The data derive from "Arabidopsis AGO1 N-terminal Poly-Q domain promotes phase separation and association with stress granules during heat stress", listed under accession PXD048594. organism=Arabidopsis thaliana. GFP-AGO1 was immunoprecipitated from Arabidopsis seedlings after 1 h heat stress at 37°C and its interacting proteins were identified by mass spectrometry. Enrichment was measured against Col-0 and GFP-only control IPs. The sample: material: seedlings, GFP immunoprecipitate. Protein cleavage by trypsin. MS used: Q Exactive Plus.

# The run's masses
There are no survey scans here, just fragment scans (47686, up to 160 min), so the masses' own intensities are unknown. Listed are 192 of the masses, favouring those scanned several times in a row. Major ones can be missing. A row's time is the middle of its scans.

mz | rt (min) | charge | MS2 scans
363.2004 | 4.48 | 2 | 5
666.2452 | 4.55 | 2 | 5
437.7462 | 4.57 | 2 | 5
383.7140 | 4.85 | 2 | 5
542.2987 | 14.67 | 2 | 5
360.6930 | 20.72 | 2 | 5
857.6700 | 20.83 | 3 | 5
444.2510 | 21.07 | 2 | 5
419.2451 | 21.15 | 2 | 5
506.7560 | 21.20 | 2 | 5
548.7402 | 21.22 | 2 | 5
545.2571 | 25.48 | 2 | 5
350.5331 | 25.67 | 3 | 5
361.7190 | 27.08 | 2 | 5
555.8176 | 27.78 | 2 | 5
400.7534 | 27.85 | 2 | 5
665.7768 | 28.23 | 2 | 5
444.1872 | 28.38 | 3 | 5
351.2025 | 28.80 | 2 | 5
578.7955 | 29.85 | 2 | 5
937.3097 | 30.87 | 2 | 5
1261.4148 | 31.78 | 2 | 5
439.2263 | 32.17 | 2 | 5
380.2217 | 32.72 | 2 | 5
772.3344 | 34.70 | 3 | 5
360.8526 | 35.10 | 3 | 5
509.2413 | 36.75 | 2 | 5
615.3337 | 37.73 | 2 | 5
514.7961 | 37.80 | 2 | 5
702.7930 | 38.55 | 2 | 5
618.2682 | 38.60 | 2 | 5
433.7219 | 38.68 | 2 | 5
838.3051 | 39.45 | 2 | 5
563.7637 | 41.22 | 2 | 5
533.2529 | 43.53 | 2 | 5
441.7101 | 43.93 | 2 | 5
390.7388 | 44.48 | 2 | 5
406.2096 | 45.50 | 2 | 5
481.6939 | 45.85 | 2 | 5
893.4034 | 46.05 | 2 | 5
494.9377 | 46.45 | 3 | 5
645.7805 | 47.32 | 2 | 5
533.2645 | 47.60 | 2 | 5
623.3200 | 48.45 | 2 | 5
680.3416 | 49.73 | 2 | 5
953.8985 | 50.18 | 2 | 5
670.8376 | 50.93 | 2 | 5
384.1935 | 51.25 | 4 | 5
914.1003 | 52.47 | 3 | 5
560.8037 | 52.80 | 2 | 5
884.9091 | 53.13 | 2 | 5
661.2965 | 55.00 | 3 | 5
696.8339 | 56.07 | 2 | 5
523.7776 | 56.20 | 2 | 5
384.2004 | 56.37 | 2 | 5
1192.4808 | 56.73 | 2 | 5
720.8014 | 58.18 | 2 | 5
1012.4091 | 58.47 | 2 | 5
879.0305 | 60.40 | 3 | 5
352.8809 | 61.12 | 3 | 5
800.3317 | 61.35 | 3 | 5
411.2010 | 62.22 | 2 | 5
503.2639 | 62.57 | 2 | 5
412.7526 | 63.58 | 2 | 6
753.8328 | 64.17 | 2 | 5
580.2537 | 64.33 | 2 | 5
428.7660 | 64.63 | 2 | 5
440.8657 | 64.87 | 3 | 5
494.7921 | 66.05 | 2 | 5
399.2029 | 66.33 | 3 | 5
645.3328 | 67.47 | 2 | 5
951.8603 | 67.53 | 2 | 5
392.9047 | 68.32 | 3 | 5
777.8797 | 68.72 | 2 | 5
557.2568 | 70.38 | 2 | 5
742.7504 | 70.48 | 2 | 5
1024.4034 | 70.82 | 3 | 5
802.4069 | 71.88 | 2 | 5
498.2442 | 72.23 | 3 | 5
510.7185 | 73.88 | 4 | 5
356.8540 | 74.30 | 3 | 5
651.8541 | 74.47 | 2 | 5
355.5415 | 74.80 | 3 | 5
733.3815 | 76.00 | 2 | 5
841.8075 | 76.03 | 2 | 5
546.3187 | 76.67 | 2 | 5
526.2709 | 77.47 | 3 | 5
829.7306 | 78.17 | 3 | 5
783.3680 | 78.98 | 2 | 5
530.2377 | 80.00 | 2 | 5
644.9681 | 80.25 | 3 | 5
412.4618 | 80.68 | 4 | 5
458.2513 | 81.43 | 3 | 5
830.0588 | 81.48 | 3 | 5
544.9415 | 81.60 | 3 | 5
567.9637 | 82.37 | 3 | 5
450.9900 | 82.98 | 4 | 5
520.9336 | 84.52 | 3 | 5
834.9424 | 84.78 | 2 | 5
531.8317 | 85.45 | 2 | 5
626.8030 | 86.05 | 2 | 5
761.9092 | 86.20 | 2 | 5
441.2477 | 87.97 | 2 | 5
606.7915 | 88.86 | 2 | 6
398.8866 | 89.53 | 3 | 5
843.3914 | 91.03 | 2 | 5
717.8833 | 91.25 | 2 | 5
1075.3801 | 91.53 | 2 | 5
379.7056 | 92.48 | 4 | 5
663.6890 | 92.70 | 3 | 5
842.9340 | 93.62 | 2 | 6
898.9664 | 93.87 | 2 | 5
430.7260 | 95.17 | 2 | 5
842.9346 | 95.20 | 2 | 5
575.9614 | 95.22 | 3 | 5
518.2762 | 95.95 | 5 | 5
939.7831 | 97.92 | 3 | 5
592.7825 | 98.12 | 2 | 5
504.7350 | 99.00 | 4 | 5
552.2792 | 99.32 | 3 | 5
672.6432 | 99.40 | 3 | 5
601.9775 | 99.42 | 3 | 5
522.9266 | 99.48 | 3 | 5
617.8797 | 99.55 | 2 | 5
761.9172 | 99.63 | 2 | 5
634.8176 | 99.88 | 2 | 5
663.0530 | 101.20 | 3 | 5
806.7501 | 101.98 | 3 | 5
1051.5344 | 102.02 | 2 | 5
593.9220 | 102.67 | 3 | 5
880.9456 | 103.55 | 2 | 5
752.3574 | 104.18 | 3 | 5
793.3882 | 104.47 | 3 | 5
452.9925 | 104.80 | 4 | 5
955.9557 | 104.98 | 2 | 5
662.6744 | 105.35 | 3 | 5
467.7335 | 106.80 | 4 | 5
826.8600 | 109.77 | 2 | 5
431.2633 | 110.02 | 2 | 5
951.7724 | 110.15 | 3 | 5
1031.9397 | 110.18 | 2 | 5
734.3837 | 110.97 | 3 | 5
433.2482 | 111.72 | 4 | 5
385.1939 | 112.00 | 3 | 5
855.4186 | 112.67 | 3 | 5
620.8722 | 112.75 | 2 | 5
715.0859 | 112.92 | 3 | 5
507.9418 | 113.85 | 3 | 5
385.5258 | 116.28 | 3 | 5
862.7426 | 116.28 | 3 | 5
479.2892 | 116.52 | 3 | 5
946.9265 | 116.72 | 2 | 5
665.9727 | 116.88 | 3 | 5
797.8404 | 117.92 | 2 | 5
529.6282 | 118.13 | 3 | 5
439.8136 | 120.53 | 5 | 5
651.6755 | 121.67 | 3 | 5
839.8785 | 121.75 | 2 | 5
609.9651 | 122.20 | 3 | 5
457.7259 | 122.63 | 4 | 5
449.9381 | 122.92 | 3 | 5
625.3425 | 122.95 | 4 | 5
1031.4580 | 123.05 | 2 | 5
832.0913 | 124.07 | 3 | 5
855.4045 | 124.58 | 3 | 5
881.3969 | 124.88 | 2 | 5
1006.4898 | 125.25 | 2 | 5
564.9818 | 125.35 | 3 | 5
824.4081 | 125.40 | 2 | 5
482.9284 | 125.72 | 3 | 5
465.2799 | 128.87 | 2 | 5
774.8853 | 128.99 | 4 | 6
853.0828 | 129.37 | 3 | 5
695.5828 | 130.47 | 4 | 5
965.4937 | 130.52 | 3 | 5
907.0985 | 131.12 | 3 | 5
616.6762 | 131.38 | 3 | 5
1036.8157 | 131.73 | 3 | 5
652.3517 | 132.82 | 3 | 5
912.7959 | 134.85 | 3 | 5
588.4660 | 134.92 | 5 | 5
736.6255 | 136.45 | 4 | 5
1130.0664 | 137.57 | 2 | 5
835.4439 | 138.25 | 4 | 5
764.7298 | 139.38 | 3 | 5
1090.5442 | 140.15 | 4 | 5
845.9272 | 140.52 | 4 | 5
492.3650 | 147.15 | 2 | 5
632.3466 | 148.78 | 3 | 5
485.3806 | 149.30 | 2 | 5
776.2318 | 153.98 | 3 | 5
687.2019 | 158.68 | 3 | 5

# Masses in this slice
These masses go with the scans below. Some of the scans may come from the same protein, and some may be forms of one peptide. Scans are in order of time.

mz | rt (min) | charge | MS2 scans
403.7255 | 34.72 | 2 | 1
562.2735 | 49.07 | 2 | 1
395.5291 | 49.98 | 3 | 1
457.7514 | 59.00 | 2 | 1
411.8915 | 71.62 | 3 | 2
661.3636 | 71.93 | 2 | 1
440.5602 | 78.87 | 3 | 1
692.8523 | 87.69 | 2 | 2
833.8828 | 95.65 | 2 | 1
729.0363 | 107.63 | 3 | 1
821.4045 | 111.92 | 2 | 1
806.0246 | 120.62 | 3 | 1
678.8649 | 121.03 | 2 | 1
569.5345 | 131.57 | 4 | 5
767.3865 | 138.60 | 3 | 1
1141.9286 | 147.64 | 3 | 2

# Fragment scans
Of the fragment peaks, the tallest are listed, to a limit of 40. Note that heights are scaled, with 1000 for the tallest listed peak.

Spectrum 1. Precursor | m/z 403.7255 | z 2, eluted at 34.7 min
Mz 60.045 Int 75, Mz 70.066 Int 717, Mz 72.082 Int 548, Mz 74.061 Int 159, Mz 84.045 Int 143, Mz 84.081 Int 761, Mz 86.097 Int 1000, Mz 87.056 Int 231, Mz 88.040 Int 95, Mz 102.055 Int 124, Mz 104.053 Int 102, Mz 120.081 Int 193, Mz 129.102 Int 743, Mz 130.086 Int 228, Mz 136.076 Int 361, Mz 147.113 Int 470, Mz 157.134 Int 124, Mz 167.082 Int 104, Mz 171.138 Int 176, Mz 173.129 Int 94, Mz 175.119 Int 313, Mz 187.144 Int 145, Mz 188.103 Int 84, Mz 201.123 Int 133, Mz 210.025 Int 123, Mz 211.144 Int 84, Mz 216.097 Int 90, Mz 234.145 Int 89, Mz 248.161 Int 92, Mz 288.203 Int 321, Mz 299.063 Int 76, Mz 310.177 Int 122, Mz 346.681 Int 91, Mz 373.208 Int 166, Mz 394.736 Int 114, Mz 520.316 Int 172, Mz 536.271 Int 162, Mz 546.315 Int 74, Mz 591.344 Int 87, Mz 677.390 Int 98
Sequences that fit:
  NTAPLYK (probable, 95%)
From: Probable glutathione peroxidase 2 (GPX2, O04922)
What each peak is: 70.066 -> immonium P, 74.061 -> immonium T, 84.081 -> immonium K-NH3, 86.097 -> immonium L/I, 87.056 -> a1, 129.102 -> y1-H2O, 130.086 -> y1-NH3, 136.076 -> immonium Y, 147.113 -> y1, 188.103 -> a2, 216.097 -> b2, 310.177 -> y2, 520.316 -> y4, 591.344 -> y5

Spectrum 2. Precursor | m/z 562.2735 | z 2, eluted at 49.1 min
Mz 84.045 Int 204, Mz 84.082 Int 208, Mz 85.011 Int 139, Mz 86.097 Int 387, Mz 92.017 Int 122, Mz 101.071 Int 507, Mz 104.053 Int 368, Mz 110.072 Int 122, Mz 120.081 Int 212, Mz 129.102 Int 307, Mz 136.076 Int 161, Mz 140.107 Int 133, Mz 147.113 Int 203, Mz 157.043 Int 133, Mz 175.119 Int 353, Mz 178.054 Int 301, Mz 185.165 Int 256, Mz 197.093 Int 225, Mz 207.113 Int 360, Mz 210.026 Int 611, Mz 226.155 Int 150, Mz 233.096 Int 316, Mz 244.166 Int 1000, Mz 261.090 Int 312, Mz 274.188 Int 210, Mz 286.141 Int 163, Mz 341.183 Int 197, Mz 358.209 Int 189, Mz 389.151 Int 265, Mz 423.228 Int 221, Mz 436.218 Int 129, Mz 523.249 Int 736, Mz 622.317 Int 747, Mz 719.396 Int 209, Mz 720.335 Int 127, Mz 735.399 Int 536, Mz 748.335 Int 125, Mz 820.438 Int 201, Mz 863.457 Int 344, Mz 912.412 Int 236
Sequences that fit:
  MEQLVSSSSR (confident, 99%)
From: Pre-mRNA-splicing factor ATP-dependent RNA helicase DEAH7 (CUV, F4K2E9)
What each peak is: 84.045 -> immonium E-H2O, 86.097 -> immonium L/I, 101.071 -> immonium Q, 104.053 -> immonium M, 175.119 -> y1, 233.096 -> a2, 261.090 -> b2, 389.151 -> b3, 423.228 -> y8-H2O(2+), 436.218 -> y4, 523.249 -> y5, 622.317 -> y6, 735.399 -> y7, 863.457 -> y8

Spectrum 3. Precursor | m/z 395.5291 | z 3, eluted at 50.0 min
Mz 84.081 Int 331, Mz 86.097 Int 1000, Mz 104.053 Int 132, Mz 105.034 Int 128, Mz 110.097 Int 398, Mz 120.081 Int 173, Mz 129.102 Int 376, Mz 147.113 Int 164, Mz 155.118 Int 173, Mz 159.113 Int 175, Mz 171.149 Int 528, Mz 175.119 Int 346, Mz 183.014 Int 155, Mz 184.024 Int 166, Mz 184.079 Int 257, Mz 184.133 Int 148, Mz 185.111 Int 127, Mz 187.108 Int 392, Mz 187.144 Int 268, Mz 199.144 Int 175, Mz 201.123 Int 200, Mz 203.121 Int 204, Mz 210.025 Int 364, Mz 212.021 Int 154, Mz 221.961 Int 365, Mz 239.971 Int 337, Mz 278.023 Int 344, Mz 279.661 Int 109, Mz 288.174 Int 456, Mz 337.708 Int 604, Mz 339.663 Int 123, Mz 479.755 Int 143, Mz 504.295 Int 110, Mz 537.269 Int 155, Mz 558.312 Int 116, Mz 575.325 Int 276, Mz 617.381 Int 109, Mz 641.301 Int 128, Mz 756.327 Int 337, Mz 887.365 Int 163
Sequences that fit:
  VVVMDEAHER (confident, 99%)
From: Pre-mRNA-splicing factor ATP-dependent RNA helicase DEAH7 (CUV, F4K2E9)
What each peak is: 104.053 -> immonium M, 171.149 -> a2, 175.119 -> y1, 199.144 -> b2, 641.301 -> y5, 756.327 -> y6, 887.365 -> y7

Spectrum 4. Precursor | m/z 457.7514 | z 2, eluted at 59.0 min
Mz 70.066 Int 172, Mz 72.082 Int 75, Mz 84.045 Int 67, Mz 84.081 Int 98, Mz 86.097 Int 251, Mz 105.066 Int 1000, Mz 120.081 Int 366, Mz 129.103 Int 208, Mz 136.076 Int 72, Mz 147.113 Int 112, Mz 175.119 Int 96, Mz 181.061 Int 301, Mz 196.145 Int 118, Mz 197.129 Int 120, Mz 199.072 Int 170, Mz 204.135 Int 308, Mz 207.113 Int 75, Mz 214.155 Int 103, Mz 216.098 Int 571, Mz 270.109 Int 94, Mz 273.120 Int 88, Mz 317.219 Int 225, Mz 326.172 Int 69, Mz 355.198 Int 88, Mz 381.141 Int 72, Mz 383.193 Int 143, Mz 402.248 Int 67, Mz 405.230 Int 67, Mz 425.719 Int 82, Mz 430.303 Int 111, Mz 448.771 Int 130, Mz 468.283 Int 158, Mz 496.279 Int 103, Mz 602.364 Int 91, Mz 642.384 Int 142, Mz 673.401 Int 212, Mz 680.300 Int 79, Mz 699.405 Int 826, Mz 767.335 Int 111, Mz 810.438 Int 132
Sequences that fit:
  SQGPDLLGK (confident, 99%)
From: Glutathione S-transferase F9 (GSTF9, O80852) (or a close relative)
What each peak is: 70.066 -> immonium P, 84.045 -> immonium Q-NH3, 84.081 -> immonium K-NH3, 86.097 -> immonium L/I, 129.103 -> y1-H2O, 147.113 -> y1, 199.072 -> b2-NH3, 204.135 -> y2, 216.098 -> b2, 270.109 -> int(GPD), 273.120 -> b3, 317.219 -> y3, 326.172 -> int(PDL), 383.193 -> int(GPDL), 405.230 -> y8-H2O(2+), 430.303 -> y4, 496.279 -> int(PDLLG), 642.384 -> y6, 699.405 -> y7, 810.438 -> y8-NH3

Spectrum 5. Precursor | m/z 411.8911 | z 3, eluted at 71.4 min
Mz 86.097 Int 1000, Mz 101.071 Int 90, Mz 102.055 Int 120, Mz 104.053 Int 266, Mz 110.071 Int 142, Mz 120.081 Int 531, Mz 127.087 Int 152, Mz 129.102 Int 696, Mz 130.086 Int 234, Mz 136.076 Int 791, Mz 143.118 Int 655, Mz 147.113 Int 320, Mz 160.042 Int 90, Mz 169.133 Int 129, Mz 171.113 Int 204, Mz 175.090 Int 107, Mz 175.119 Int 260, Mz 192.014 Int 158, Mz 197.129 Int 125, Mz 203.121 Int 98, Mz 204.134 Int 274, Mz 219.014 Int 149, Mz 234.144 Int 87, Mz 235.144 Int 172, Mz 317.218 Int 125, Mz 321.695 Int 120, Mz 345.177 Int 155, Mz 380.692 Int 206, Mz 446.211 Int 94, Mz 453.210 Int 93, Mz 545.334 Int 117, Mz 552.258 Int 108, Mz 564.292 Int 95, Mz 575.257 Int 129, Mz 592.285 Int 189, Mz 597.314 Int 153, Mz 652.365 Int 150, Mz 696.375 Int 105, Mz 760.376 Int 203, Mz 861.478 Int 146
Relative to scan 4, the neutral mass is about 319.16 Da heavier. Recurring here: scan 4's y1, y2 and y3. Moved by the same mass: scan 4's b3 to 592.285 (b5 here).
Sequences that fit:
  YRSQGPDLLGK (confident, 99%)
From: Glutathione S-transferase F9 (GSTF9, O80852) (or a close relative)
What each peak is: 86.097 -> immonium L/I, 101.071 -> immonium Q, 129.102 -> y1-H2O, 130.086 -> y1-NH3, 136.076 -> immonium Y, 147.113 -> y1, 204.134 -> y2, 317.218 -> y3, 321.695 -> y6(2+), 345.177 -> b6(2+), 545.334 -> y5, 564.292 -> a5, 575.257 -> b5-NH3, 592.285 -> b5

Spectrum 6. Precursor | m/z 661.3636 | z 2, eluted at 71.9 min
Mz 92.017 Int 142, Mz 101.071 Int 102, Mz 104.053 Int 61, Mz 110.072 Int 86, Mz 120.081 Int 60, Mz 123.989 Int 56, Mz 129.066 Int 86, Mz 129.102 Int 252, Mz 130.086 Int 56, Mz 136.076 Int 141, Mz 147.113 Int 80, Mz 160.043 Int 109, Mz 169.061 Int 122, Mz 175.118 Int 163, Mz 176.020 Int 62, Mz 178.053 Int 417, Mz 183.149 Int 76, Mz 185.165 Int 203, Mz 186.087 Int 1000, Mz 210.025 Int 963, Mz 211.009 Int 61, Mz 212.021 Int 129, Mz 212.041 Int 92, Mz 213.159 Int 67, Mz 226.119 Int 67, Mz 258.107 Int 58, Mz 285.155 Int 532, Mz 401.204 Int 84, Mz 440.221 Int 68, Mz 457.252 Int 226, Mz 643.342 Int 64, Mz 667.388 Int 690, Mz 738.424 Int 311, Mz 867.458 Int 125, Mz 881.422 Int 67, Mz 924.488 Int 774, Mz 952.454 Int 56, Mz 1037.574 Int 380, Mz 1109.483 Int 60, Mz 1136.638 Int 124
Sequences that fit:
  GQVIGEAPLPANR (confident, 99%)
From: Late embryogenesis abundant protein LEA-2 subgroup domain-containing protein (Q8LE22)
What each peak is: 101.071 -> immonium Q, 169.061 -> b2-NH3, 175.118 -> y1, 185.165 -> int(VI-CO), 186.087 -> b2, 213.159 -> int(VI), 258.107 -> int(GEA), 285.155 -> b3, 440.221 -> y4-NH3, 457.252 -> y4, 667.388 -> y6, 738.424 -> y7, 924.488 -> y9, 1037.574 -> y10, 1136.638 -> y11

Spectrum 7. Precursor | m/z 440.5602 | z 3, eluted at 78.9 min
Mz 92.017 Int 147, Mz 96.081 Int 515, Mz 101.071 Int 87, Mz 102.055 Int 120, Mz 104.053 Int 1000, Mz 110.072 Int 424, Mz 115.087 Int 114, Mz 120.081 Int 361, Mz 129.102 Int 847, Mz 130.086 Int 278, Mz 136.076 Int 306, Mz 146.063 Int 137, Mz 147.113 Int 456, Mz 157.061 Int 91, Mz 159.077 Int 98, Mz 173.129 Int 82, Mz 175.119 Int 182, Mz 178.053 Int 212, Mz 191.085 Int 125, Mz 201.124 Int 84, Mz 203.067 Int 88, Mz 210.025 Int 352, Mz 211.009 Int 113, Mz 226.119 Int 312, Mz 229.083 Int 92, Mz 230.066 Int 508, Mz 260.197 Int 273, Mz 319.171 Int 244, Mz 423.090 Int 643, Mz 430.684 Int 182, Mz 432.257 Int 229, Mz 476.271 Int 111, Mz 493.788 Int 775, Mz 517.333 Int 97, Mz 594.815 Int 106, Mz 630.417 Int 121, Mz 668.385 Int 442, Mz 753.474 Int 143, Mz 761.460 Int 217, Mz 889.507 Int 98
Sequences that fit:
  MSDPQMIKEIK (confident, 99%)
From: Pyridoxal 5'-phosphate synthase subunit PDX1.3 (PDX13, Q8L940)
What each peak is: 101.071 -> immonium Q, 102.055 -> immonium E, 104.053 -> immonium M, 129.102 -> y1-H2O, 130.086 -> y1-NH3, 147.113 -> y1, 191.085 -> a2, 260.197 -> y2, 493.788 -> y8(2+), 517.333 -> y4, 594.815 -> y10(2+), 630.417 -> y5, 761.460 -> y6, 889.507 -> y7

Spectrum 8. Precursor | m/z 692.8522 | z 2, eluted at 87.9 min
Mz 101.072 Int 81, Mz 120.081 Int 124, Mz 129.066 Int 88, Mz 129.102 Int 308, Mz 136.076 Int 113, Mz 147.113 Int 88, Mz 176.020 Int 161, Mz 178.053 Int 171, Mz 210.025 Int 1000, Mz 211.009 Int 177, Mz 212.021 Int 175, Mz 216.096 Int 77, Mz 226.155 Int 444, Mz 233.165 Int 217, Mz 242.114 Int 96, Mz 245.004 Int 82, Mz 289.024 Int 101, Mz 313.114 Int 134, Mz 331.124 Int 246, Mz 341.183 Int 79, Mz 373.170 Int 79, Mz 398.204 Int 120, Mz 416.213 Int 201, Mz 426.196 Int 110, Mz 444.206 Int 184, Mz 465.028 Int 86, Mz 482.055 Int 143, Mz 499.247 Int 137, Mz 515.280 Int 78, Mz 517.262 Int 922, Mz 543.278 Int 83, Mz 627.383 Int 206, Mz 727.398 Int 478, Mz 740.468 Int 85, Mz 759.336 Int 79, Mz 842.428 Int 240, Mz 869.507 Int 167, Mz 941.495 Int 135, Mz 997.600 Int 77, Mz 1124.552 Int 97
Sequences that fit:
  AGSDLVDPLPKN(deam)GT (probable, 90%)
From: Asparagine synthetase [glutamine-hydrolyzing] 2 (ASN2, Q9LV77)
What each peak is: 101.072 -> a2, 129.066 -> b2, 216.096 -> b3, 313.114 -> b4-H2O, 331.124 -> b4, 341.183 -> int(PKN(deam)), 373.170 -> int(GSDL), 398.204 -> int(PKN(deam)G), 416.213 -> a5, 426.196 -> b5-H2O, 444.206 -> b5, 499.247 -> y5-H2O, 515.280 -> a6, 517.262 -> y5, 543.278 -> b6, 727.398 -> y7, 842.428 -> y8, 941.495 -> y9

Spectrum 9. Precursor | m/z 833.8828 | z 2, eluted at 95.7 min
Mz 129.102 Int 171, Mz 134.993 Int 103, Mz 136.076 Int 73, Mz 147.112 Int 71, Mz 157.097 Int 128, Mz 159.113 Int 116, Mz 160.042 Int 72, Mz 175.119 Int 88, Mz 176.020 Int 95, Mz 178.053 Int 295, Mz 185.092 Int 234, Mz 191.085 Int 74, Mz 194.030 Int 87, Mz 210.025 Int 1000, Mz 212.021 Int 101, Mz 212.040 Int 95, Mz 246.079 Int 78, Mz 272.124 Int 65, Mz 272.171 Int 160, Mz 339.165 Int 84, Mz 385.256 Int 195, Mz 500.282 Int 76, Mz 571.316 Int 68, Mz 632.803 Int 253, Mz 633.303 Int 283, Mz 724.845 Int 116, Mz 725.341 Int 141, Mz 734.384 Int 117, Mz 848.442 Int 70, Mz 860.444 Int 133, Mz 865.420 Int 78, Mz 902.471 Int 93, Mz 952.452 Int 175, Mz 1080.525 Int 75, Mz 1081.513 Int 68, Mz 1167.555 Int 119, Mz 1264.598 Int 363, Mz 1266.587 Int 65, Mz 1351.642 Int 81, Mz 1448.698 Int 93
Sequences that fit:
  MSPSPSQSMYADIPR (confident, 99%)
From: Root phototropism protein 3 (RPT3, Q9FMF5)
What each peak is: 136.076 -> immonium Y, 175.119 -> y1, 191.085 -> a2, 272.124 -> int(SPS), 272.171 -> y2, 385.256 -> y3, 500.282 -> y4, 571.316 -> y5, 632.803 -> y11(2+), 633.303 -> y11(2+) 13C, 724.845 -> y13(2+), 725.341 -> y13(2+) 13C, 734.384 -> y6, 865.420 -> y7, 952.452 -> y8, 1080.525 -> y9, 1167.555 -> y10, 1264.598 -> y11, 1351.642 -> y12

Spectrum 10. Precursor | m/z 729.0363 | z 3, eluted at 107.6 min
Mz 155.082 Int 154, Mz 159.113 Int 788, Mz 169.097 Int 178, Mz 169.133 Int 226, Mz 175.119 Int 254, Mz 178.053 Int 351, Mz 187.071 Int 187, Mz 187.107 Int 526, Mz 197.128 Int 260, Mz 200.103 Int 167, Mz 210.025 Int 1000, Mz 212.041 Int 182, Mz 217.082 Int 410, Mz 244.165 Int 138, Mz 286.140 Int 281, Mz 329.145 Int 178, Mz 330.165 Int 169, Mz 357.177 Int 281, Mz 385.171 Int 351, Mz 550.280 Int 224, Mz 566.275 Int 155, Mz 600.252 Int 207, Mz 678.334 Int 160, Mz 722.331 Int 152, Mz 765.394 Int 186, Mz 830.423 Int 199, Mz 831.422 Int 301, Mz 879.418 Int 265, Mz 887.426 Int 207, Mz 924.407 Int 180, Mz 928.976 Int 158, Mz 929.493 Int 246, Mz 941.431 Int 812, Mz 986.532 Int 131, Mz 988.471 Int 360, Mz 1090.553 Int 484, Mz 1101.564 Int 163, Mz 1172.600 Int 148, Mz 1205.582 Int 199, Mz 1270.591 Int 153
Sequences that fit:
  QAEPVMPVKDPTSDMAIISR (probable, 90%)
From: Pre-mRNA-splicing factor ATP-dependent RNA helicase DEAH7 (CUV, F4K2E9)
What each peak is: 175.119 -> y1, 200.103 -> b2, 329.145 -> b3, 928.976 -> y17(2+), 1090.553 -> y10, 1205.582 -> y11

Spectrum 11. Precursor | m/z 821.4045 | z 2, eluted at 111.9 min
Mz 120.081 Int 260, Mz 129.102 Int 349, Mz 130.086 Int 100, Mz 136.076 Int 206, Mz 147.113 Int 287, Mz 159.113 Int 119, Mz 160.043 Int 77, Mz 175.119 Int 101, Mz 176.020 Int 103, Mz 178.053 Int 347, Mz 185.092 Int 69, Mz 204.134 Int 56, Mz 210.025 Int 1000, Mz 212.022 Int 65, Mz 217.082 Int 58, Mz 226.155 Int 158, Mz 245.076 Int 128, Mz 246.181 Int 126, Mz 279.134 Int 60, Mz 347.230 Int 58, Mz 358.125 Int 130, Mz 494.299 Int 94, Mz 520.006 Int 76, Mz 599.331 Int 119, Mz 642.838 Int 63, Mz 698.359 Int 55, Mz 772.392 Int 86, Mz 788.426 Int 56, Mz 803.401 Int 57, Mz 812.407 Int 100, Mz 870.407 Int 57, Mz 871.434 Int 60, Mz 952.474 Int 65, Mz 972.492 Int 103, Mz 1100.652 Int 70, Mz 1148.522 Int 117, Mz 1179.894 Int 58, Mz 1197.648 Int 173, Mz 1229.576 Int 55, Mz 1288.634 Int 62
Sequences that fit:
  (ac)-ADESPKSIYDFTVK (confident, 99%)
From: Probable glutathione peroxidase 2 (GPX2, O04922)
What each peak is: 120.081 -> immonium F, 129.102 -> y1-H2O, 130.086 -> y1-NH3, 136.076 -> immonium Y, 147.113 -> y1, 246.181 -> y2, 347.230 -> y3, 358.125 -> b3, 494.299 -> y4, 599.331 -> y10(2+), 642.838 -> y11(2+), 698.359 -> y12-H2O(2+), 772.392 -> y6, 812.407 -> precursor-H2O(2+), 870.407 -> b8, 972.492 -> y8, 1148.522 -> b10, 1197.648 -> y10

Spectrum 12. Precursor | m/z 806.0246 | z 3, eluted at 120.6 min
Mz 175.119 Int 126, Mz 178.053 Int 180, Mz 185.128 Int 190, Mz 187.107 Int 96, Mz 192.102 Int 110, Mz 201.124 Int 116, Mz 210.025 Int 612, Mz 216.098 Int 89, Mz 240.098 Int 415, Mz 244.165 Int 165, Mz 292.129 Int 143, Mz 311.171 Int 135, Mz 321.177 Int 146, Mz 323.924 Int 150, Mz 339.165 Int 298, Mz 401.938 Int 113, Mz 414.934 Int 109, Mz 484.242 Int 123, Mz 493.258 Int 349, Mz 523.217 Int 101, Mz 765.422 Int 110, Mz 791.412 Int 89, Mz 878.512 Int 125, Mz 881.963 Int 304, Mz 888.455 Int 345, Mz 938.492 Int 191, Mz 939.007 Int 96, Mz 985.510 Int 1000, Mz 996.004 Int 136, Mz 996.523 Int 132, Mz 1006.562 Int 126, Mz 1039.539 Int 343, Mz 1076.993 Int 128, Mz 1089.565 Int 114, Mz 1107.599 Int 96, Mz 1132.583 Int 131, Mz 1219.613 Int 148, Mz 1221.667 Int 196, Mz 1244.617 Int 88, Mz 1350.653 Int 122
Sequences that fit:
  ALSDDC(cam)EQFMSFPPGHIYSSK (probable, 90%)
From: Asparagine synthetase [glutamine-hydrolyzing] 2 (ASN2, Q9LV77)
What each peak is: 185.128 -> b2, 244.165 -> a3, 321.177 -> y3, 484.242 -> y4, 493.258 -> y9(2+), 791.412 -> y7, 888.455 -> y8, 985.510 -> y9, 1132.583 -> y10, 1219.613 -> y11, 1350.653 -> y12

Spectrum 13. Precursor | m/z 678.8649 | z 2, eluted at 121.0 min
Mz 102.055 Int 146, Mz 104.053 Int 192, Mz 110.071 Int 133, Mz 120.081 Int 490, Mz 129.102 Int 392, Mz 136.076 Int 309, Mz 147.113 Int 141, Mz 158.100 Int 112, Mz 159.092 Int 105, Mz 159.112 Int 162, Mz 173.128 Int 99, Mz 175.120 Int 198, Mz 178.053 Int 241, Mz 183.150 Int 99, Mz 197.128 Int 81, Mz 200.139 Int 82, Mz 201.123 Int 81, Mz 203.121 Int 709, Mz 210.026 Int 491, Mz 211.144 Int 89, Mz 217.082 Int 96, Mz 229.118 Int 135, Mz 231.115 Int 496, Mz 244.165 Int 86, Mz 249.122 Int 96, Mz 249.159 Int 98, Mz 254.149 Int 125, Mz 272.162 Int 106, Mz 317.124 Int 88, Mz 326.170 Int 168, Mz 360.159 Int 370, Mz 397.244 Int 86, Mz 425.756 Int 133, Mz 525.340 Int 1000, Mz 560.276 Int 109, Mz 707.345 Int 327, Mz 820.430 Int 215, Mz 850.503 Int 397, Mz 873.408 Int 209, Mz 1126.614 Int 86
Sequences that fit:
  MVEFPLDPPLAK (probable, 90%)
From: Pre-mRNA-splicing factor ATP-dependent RNA helicase DEAH7 (CUV, F4K2E9)
What each peak is: 102.055 -> immonium E, 104.053 -> immonium M, 120.081 -> immonium F, 129.102 -> y1-H2O, 147.113 -> y1, 183.150 -> int(PL-CO), 200.139 -> y2-H2O, 201.123 -> y2-NH3, 203.121 -> a2, 211.144 -> int(PL), 229.118 -> int(VE), 231.115 -> b2, 326.170 -> int(PLD), 360.159 -> b3, 425.756 -> y8(2+), 525.340 -> y5, 850.503 -> y8, 1126.614 -> y10

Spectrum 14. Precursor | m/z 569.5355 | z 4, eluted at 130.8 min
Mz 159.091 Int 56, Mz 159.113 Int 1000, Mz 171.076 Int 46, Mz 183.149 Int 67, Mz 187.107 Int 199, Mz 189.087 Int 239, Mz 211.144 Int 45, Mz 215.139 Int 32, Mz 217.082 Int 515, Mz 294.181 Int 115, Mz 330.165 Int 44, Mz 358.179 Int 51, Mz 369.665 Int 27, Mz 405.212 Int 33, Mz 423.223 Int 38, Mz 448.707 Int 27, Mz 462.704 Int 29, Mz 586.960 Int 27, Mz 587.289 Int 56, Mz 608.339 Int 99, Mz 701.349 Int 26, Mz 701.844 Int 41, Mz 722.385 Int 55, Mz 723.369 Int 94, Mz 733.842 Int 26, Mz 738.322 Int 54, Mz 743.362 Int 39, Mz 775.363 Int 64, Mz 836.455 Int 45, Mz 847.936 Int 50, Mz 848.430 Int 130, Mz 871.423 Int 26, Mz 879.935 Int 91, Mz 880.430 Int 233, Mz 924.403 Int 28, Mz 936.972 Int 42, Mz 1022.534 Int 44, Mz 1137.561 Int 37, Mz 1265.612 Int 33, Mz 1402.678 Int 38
Sequences that fit: no confident match

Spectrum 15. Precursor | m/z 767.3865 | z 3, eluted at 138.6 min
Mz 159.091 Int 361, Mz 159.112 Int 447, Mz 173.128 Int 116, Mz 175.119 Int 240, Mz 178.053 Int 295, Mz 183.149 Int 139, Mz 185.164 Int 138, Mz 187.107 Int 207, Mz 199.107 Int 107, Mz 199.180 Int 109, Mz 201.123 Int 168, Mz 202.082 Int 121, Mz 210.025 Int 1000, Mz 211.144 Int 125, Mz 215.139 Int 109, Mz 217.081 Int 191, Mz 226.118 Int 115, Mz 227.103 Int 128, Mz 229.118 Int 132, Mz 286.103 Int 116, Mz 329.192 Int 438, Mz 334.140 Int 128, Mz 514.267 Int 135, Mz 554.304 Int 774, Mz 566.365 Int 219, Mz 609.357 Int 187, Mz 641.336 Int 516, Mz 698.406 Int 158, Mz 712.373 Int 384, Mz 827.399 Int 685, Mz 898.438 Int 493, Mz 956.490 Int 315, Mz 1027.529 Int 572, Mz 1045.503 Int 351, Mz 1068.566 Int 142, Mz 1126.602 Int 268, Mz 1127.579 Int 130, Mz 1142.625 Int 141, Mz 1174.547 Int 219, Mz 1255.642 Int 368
Sequences that fit:
  KIDELVEEAVEFADASPQPGR (confident, 99%)
From: Pyruvate dehydrogenase E1 component subunit alpha (AT9943_LOCUS7, A0A7G2DRX4)
What each peak is: 175.119 -> y1, 201.123 -> int(ID-CO), 226.118 -> int(PQ), 229.118 -> int(ID), 329.192 -> y3, 334.140 -> int(FAD), 514.267 -> b9(2+), 554.304 -> y5, 641.336 -> y6, 698.406 -> b6, 712.373 -> y7, 827.399 -> y8, 898.438 -> y9, 956.490 -> b8, 1027.529 -> b9, 1045.503 -> y10, 1126.602 -> b10, 1174.547 -> y11, 1255.642 -> b11

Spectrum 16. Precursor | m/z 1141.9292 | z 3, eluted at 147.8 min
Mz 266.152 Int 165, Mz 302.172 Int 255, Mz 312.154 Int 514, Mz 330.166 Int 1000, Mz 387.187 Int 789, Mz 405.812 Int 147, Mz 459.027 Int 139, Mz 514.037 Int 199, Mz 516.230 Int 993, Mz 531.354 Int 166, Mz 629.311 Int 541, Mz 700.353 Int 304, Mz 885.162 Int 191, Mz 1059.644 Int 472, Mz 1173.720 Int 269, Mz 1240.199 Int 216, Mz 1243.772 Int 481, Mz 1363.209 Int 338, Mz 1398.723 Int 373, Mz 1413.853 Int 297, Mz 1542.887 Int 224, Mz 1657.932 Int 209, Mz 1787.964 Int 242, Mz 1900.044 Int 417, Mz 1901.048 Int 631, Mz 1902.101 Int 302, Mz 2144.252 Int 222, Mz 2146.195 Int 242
Sequences that fit:
  (ac)-STVGELAC(cam)SYAVMILEDEGIAITADKIATLVK (probable, 90%)
From: Pyruvate dehydrogenase E1 component subunit alpha (AT9943_LOCUS7, A0A7G2DRX4) (or a close relative)
What each peak is: 302.172 -> a3, 312.154 -> b3-H2O, 330.166 -> b3, 387.187 -> b4, 516.230 -> b5, 531.354 -> y5, 629.311 -> b6, 700.353 -> b7, 1059.644 -> y10, 1243.772 -> y12, 1413.853 -> y14, 1542.887 -> y15, 1657.932 -> y16, 1900.044 -> y18, 1901.048 -> y18 13C

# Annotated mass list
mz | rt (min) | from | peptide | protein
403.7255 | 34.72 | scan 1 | NTAPLYK | GPX2
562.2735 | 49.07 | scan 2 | MEQLVSSSSR | CUV
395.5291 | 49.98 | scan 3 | VVVMDEAHER | CUV
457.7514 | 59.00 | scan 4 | SQGPDLLGK | GSTF9 (or a close relative)
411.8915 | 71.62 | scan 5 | YRSQGPDLLGK | GSTF9 (or a close relative)
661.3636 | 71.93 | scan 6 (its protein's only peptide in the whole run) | GQVIGEAPLPANR | Late embryogenesis abundant protein LEA-2 subgroup domain-containing protein (Q8LE22) (rests on one peptide)
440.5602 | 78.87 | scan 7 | MSDPQMIKEIK | PDX13
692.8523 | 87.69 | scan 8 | AGSDLVDPLPKN(deam)GT | ASN2
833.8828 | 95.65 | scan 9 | MSPSPSQSMYADIPR | RPT3
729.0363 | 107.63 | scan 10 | QAEPVMPVKDPTSDMAIISR | CUV
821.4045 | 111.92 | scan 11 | (ac)-ADESPKSIYDFTVK | GPX2
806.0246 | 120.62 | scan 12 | ALSDDC(cam)EQFMSFPPGHIYSSK | ASN2
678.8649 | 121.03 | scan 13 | MVEFPLDPPLAK | CUV
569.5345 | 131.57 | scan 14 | unknown | -
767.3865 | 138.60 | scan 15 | KIDELVEEAVEFADASPQPGR | Pyruvate dehydrogenase E1 component subunit alpha (A0A7G2DRX4)
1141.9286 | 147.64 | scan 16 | (ac)-STVGELAC(cam)SYAVMILEDEGIAITADKIATLVK | Pyruvate dehydrogenase E1 component subunit alpha (A0A7G2DRX4) (or a close relative)

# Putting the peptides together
- Scans 1 and 11: 2 peptides of Probable glutathione peroxidase 2 (GPX2, O04922). These scans cover residues 2-15 and 108-114 of its 169 residues.
- Scans 2, 3, 10 and 13: 4 peptides of Pre-mRNA-splicing factor ATP-dependent RNA helicase DEAH7 (CUV, F4K2E9). These scans cover residues 449-468, 674-683, 790-799 and 977-988 of its 1255 residues.
- Scans 4 and 5: 2 peptides of Glutathione S-transferase F9 (GSTF9, O80852). These scans cover residues 77-87 of its 215 residues. Each could also come from a close relative.
- Scans 8 and 12: 2 peptides of Asparagine synthetase [glutamine-hydrolyzing] 2 (ASN2, Q9LV77). These scans cover residues 163-183 and 565-578 of its 578 residues.
- Scans 15 and 16: 2 peptides of Pyruvate dehydrogenase E1 component subunit alpha (AT9943_LOCUS7, A0A7G2DRX4). These scans cover residues 2-33 and 482-502 of its 835 residues. 1 of the peptides could also come from a close relative.